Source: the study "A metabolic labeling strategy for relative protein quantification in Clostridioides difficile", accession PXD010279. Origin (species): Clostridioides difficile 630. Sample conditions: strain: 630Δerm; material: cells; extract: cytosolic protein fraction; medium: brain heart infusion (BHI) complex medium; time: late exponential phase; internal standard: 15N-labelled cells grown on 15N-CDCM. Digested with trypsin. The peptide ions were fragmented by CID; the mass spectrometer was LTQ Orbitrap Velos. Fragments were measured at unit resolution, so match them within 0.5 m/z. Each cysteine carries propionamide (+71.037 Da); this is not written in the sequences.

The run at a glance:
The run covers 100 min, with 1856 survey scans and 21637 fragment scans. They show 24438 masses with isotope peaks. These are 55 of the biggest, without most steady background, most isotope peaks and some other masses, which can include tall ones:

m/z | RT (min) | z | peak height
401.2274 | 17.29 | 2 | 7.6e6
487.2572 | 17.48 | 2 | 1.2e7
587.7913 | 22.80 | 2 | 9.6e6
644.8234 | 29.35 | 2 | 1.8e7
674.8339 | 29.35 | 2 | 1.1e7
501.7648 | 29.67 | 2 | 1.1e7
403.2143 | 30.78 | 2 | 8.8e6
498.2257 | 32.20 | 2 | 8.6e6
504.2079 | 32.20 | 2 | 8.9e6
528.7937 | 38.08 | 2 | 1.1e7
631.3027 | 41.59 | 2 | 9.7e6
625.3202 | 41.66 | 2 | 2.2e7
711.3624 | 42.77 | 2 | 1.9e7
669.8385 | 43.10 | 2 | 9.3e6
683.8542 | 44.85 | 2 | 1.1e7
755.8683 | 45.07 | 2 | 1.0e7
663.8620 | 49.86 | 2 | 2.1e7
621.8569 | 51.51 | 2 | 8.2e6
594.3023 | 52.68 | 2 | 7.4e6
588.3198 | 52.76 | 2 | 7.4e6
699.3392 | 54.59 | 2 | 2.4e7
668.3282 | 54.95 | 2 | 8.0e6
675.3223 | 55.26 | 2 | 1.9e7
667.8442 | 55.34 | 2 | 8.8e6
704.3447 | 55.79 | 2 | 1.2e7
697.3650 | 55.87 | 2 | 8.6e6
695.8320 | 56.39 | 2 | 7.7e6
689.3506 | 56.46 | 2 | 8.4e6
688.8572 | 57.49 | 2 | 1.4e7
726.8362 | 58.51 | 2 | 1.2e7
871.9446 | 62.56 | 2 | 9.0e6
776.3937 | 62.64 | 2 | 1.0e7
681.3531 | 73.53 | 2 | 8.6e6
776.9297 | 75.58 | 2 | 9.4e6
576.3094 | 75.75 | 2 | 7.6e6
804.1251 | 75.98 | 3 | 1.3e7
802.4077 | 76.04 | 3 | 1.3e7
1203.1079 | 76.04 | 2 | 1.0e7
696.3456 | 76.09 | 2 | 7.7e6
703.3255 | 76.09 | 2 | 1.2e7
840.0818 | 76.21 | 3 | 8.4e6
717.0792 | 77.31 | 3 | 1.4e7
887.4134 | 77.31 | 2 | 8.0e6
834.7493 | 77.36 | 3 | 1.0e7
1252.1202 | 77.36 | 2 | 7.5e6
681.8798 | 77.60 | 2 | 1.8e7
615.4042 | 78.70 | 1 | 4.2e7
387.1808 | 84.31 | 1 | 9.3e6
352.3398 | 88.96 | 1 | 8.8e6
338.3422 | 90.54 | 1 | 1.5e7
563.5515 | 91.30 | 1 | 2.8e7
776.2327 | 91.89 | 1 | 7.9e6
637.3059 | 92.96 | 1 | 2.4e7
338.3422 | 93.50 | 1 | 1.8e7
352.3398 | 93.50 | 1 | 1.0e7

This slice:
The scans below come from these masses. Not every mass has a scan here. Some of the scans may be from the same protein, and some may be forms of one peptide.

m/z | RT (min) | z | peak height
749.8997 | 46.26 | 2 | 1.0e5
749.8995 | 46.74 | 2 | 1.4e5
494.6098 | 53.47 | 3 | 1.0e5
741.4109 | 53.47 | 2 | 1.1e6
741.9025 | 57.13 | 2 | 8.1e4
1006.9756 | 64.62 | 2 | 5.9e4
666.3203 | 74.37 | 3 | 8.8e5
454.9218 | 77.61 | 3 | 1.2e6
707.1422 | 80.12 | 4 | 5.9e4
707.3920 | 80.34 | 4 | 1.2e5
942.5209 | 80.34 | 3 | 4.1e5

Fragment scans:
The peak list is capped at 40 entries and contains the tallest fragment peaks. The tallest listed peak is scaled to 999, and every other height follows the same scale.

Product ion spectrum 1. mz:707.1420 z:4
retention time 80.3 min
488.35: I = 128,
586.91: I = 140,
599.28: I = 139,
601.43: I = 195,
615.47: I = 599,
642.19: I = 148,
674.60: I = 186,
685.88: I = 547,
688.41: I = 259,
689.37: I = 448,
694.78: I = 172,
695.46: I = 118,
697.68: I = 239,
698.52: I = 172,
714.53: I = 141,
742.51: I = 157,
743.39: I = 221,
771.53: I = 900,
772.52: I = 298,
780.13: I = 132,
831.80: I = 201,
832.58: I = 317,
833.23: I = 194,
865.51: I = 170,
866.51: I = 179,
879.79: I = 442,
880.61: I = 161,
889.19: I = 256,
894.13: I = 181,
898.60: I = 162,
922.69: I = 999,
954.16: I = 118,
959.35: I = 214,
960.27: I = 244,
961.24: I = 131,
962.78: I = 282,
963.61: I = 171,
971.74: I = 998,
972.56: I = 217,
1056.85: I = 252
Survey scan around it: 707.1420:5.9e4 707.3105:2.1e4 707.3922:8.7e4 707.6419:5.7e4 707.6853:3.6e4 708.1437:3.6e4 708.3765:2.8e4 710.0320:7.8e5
Labelled peaks:
  488.35 y4
  601.43 y5
  714.53 y6
  771.53 y7
  879.79 y16++
  586.91 y16+++
  743.39 y20+++
  599.28 b6
  971.74 b18++
  889.19 b17-H2O++
  1056.85 b20++ or y19-H2O++
  772.52 y7 isotope
Likeliest peptide: LNSNAVPMQLPIGKEDSFIGIIDLLK (confidence 90%)
From: Elongation factor G (fusA, Q18CF4)

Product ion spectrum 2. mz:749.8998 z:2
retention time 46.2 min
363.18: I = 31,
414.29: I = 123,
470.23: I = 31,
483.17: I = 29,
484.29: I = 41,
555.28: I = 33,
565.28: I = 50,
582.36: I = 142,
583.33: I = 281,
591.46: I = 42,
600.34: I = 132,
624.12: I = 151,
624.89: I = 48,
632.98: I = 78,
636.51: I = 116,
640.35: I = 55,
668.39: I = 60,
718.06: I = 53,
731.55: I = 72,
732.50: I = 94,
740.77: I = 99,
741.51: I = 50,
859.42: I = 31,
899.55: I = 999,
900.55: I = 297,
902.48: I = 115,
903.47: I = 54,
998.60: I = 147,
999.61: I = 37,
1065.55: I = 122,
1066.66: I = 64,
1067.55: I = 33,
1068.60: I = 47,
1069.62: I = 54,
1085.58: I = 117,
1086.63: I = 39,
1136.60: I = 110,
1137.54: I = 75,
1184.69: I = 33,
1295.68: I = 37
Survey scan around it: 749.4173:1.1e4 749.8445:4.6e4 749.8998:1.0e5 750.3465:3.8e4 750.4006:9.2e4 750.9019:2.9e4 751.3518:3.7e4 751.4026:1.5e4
Labelled peaks:
  414.29 y4
  899.55 y8
  998.60 y9
  1069.62 y10
  1184.69 y11
  636.51 y12++
  600.34 b6
  1085.58 b10
  1295.68 b12
  483.17 b5-H2O
  484.29 b5-NH3
  582.36 b6-H2O
  583.33 b6-NH3
  1068.60 b10-NH3
  740.77 precursor-H2O++
  900.55 y8 isotope
  999.61 y9 isotope
  1086.63 b10 isotope
Likeliest peptide: LNSN(+0.98)AVPM(+15.99)QLPIGK (confidence 85%) or LN(+0.98)SNAVPM(+15.99)QLPIGK (confidence 10%)
From: Elongation factor G (fusA, Q18CF4)

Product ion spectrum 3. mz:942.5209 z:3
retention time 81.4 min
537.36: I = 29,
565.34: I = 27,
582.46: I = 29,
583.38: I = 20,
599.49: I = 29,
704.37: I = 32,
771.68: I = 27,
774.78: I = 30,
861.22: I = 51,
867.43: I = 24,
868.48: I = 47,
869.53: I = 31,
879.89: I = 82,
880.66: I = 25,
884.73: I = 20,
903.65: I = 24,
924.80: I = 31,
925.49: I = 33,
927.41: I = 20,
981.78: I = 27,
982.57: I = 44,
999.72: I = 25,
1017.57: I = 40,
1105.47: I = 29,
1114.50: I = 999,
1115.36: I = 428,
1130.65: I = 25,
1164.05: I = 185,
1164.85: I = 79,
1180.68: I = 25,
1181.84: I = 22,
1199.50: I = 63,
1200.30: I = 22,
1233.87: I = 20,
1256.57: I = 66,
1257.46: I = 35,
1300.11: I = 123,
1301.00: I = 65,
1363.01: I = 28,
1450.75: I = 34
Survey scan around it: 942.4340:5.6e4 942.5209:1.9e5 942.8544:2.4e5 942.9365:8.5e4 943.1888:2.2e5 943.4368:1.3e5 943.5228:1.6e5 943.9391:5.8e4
Same neutral mass as scan 1, at another charge. Shared peaks include that scan's b6, y7 and y16++.
Labelled peaks:
  771.68 y7
  884.73 y8
  1233.87 y11
  879.89 y16++
  1114.50 y20++
  1164.05 y21++
  1300.11 y24++
  599.49 b6
Likeliest peptide: LNSNAVPMQLPIGKEDSFIGIIDLLK (confidence 90%)
From: Elongation factor G (fusA, Q18CF4)

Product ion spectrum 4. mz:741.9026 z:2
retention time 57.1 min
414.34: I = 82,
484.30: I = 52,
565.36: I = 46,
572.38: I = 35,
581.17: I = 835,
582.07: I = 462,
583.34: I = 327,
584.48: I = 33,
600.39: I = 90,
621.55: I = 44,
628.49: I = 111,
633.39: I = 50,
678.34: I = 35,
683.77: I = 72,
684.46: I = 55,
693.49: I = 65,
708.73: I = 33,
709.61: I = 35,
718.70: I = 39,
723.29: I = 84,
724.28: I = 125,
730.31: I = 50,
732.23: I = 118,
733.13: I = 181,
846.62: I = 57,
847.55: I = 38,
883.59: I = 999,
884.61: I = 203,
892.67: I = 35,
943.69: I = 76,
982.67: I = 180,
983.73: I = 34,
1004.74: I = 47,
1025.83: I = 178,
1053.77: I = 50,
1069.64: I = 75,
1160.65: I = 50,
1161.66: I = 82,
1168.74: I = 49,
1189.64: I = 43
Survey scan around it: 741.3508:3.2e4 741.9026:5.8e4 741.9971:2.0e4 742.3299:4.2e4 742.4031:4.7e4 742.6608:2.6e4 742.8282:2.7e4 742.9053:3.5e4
Compared with scan 2, the neutral mass is about 15.99 Da lighter. The peaks in common include scan 2's b6 and y4. Shifted by that mass: that scan's b10 to 1069.64, y8 to 883.59, y9 to 982.67, y10 to 1053.77, y11 to 1168.74.
Labelled peaks:
  414.34 y4
  883.59 y8
  982.67 y9
  1053.77 y10
  1168.74 y11
  628.49 y12++
  600.39 b6
  1069.64 b10
  484.30 b5-NH3
  583.34 b6-NH3
  572.38 a6
  733.13 precursor-H2O++
  584.48 b6-NH3 isotope
  884.61 y8 isotope
  983.73 y9 isotope
Likeliest peptide: LNSN(+0.98)AVPMQLPIGK (confidence 70%) or LN(+0.98)SNAVPMQLPIGK (confidence 15%)
From: Elongation factor G (fusA, Q18CF4)

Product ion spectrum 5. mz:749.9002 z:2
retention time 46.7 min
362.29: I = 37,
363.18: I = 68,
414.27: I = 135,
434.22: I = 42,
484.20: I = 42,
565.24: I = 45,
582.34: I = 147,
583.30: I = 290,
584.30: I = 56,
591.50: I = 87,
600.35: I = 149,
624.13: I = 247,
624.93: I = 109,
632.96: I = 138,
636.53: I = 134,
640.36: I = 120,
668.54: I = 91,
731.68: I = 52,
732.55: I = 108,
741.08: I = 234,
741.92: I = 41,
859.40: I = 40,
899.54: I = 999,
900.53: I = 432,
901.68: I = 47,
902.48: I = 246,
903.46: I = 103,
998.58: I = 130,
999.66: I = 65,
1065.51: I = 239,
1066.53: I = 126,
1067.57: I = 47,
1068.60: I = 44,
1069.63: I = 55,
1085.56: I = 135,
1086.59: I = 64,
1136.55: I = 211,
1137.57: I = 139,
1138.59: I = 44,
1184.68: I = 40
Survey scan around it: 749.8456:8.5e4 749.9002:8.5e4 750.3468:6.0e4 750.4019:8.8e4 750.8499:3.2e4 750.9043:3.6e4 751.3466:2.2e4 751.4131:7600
The same precursor as scan 2 and at about the same time. Recurring here: scan 2's b6, b10, y4, y8, y9, y10, y11 and y12++.
Labelled peaks:
  414.27 y4
  899.54 y8
  998.58 y9
  1069.63 y10
  1184.68 y11
  636.53 y12++
  600.35 b6
  1085.56 b10
  484.20 b5-NH3
  582.34 b6-H2O
  583.30 b6-NH3
  741.08 precursor-H2O++
  584.30 b6-NH3 isotope
  900.53 y8 isotope
  999.66 y9 isotope
  1086.59 b10 isotope
Likeliest peptide: LNSN(+0.98)AVPM(+15.99)QLPIGK (confidence 60%) or LN(+0.98)SNAVPM(+15.99)QLPIGK (confidence 25%)
From: Elongation factor G (fusA, Q18CF4)

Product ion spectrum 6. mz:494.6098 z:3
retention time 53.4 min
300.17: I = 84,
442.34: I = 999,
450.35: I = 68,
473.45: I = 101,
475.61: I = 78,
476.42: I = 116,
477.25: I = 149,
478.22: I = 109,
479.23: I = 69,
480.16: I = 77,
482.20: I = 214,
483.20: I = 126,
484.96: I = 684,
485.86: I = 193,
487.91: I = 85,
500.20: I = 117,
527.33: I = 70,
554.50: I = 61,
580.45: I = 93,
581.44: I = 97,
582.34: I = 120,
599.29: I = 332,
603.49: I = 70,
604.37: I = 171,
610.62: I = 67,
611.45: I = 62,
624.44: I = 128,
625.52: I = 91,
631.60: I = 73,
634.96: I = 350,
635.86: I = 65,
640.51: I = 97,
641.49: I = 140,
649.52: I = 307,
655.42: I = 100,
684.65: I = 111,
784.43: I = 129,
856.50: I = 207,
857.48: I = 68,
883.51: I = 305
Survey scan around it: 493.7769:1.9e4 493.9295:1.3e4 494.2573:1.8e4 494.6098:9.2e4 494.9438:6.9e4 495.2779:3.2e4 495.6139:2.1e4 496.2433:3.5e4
Labelled peaks:
  655.42 y6
  883.51 y8
  442.34 y8++
  500.20 b5
  599.29 b6
  482.20 b5-H2O
  581.44 b6-H2O
  582.34 b6-NH3
  300.17 y3-NH3 or b6++
Likeliest peptide: LNSNAVPMQLPIGK (confidence 90%)
From: Elongation factor G (fusA, Q18CF4)

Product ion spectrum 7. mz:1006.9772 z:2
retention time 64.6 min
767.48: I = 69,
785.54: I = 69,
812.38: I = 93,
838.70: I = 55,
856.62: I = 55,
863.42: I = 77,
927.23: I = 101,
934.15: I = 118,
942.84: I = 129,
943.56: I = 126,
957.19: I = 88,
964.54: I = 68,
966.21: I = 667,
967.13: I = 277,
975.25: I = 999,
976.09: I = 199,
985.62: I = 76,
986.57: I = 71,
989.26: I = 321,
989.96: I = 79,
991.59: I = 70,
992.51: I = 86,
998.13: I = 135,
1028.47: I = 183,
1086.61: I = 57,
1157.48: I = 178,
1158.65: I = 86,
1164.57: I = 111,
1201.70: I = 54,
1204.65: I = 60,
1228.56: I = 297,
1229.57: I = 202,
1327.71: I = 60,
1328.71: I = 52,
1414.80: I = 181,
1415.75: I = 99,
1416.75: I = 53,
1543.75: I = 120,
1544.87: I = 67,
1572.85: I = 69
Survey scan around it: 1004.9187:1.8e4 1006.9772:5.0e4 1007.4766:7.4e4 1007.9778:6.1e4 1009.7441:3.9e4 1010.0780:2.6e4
Labelled peaks:
  812.38 y6
  1028.47 y8
  1157.48 y9
  1228.56 y10
  1327.71 y11
  1414.80 y12
  1543.75 y13
  942.84 y16++
  785.54 b7
  856.62 b8
  985.62 b9
  1086.61 b10
  1201.70 b11
  1572.85 b14
  767.48 b7-H2O
  998.13 precursor-H2O++
  1158.65 y9 isotope
  1229.57 y10 isotope
  1328.71 y11 isotope
  1415.75 y12 isotope
Likeliest peptide: EKLVESVAETDEELM(+15.99)M(+15.99)K (confidence 99%)
From: Elongation factor G (fusA, Q18CF4)

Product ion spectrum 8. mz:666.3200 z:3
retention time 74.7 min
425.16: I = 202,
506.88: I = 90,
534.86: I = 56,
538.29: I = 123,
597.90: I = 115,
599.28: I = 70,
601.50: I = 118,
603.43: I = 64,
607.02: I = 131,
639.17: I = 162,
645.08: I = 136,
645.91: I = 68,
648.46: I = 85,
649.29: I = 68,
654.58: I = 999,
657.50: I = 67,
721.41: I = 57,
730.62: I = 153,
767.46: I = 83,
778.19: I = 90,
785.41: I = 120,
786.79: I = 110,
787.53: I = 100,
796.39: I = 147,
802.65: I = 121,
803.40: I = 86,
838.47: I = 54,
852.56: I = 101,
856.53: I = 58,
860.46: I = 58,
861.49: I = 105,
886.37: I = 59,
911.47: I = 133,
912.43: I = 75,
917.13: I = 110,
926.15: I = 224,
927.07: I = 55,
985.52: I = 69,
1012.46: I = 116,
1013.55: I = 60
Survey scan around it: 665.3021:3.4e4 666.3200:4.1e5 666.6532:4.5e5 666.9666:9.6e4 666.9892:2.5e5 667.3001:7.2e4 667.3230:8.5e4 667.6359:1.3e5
Against scan 7, this peptide measures about 16.00 Da lighter. Recurring here: scan 7's b7, b8 and b9. Moved by the same mass: that scan's y6 to 796.39, y8 to 1012.46.
Labelled peaks:
  425.16 y3
  538.29 y4
  796.39 y6
  911.47 y7
  1012.46 y8
  506.88 y8++
  607.02 y10++
  599.28 b5
  785.41 b7
  856.53 b8
  985.52 b9
  601.50 b11++
  730.62 b13++
  786.79 b14++
  860.46 b15++
  597.90 y10-H2O++
  861.49 y15-H2O++
  767.46 b7-H2O
  838.47 b8-H2O
  534.86 b10-H2O++
  721.41 b13-H2O++
  917.13 b16-H2O++
  912.43 y7 isotope
  1013.55 y8 isotope
Likeliest peptide: EKLVESVAETDEELM(+15.99)MK (confidence 55%) or EKLVESVAETDEELMM(+15.99)K (confidence 45%)
From: Elongation factor G (fusA, Q18CF4)

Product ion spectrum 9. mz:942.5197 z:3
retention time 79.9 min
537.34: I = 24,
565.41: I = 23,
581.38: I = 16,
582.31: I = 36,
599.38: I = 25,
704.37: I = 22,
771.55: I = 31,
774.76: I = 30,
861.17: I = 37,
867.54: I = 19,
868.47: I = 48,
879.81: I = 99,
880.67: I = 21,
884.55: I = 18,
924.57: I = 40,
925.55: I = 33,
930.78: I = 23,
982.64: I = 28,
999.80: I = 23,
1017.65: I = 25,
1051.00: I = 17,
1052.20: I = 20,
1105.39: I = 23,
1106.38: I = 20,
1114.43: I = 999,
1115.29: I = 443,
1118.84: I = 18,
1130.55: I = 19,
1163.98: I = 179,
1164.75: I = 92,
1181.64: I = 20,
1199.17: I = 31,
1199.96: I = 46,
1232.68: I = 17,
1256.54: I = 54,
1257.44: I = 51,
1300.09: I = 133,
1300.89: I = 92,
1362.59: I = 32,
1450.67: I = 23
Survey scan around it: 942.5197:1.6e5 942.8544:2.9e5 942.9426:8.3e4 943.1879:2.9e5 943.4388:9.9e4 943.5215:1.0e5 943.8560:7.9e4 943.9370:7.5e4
Same neutral mass as scan 1, in a different charge state and at about the same time. Shared peaks include that scan's b6, y7 and y16++.
Labelled peaks:
  771.55 y7
  1362.59 y12
  774.76 y14++
  879.81 y16++
  1114.43 y20++
  1163.98 y21++
  1199.17 y22++
  1256.54 y23++
  1300.09 y24++
  599.38 b6
  582.31 b6-NH3
Likeliest peptide: LNSNAVPMQLPIGKEDSFIGIIDLLK (confidence 90%)
From: Elongation factor G (fusA, Q18CF4)

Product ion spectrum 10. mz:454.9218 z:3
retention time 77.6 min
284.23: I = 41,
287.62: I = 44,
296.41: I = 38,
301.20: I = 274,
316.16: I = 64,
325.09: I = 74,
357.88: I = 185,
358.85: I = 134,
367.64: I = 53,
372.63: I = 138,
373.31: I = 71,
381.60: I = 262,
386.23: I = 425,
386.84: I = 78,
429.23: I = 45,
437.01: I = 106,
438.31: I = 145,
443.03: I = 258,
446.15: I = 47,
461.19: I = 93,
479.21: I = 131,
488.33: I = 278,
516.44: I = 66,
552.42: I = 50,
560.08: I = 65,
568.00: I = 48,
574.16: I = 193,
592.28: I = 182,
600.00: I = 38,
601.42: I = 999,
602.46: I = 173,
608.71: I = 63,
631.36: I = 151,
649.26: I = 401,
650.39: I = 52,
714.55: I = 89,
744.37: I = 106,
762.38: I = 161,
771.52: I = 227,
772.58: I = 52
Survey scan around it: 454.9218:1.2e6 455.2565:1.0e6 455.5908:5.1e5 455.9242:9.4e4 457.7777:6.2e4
Against scan 1, the neutral mass is about 1462.80 Da lighter. The peaks in common include scan 1's y4, y5, y6 and y7.
Labelled peaks:
  373.31 y3
  488.33 y4
  601.42 y5
  301.20 y5++
  714.55 y6
  357.88 y6++
  771.52 y7
  386.23 y7++
  443.03 y8++
  516.44 y9++
  560.08 y10++
  479.21 b4
  592.28 b5
  649.26 b6
  325.09 b6++
  762.38 b7
  381.60 b7++
  438.31 b8++
  552.42 b10++
  461.19 b4-H2O
  316.16 b6-H2O++
  744.37 b7-H2O
  429.23 b8-H2O++
  602.46 y5 isotope
  650.39 b6 isotope
  772.58 y7 isotope
Likeliest peptide: EDSFIGIIDLLK (confidence 99%)
From: Elongation factor G (fusA, Q18CF4)

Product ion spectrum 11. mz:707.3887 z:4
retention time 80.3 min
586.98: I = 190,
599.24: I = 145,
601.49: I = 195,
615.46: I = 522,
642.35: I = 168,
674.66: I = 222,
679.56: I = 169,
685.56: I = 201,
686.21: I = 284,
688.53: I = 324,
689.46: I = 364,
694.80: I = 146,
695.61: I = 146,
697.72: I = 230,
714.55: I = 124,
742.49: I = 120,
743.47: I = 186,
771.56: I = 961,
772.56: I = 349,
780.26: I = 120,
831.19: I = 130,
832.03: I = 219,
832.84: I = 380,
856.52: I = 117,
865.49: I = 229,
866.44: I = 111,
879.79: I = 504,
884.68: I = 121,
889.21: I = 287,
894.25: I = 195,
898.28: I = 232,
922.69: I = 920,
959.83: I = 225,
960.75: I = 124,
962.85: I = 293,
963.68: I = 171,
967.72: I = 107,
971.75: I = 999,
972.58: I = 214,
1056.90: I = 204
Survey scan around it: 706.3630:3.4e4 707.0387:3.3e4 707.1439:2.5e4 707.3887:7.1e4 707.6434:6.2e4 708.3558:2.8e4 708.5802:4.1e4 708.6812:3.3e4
Labelled peaks:
  601.49 y5
  714.55 y6
  771.56 y7
  884.68 y8
  831.19 y15++
  879.79 y16++
  599.24 b6
  971.75 b18++
  772.56 y7 isotope
Likeliest peptide: LNSNAVPMQ(+0.98)LPIGKEDSFIGIIDLLK (confidence 35%) or LN(+0.98)SNAVPMQLPIGKEDSFIGIIDLLK (confidence 20%) or LNSN(+0.98)AVPMQLPIGKEDSFIGIIDLLK (confidence 20%)
From: Elongation factor G (fusA, Q18CF4), if the peptide is right

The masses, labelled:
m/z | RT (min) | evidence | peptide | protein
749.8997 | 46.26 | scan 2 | LNSN(+0.98)AVPM(+15.99)QLPIGK (site uncertain) | fusA
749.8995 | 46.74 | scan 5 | LNSN(+0.98)AVPM(+15.99)QLPIGK (site uncertain) | fusA
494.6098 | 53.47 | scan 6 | LNSNAVPMQLPIGK | fusA
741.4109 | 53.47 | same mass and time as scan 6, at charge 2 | LNSNAVPMQLPIGK | fusA
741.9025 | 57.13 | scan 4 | LNSN(+0.98)AVPMQLPIGK (site uncertain) | fusA
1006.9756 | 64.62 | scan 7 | EKLVESVAETDEELM(+15.99)M(+15.99)K | fusA
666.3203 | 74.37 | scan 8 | EKLVESVAETDEELM(+15.99)MK (site uncertain) | fusA
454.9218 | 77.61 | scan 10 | EDSFIGIIDLLK | fusA
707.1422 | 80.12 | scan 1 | LNSNAVPMQLPIGKEDSFIGIIDLLK | fusA
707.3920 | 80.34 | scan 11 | LNSNAVPMQ(+0.98)LPIGKEDSFIGIIDLLK (only a guess) | fusA, if the peptide is right
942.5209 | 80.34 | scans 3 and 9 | LNSNAVPMQLPIGKEDSFIGIIDLLK | fusA

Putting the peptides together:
- Scans 1, 2, 3, 4, 5, 6, 7, 8, 9 and 10: 4 peptides of Elongation factor G (fusA, Q18CF4). These scans cover residues 155-180 and 212-228 of its 688 residues. Scan 11 may belong here too.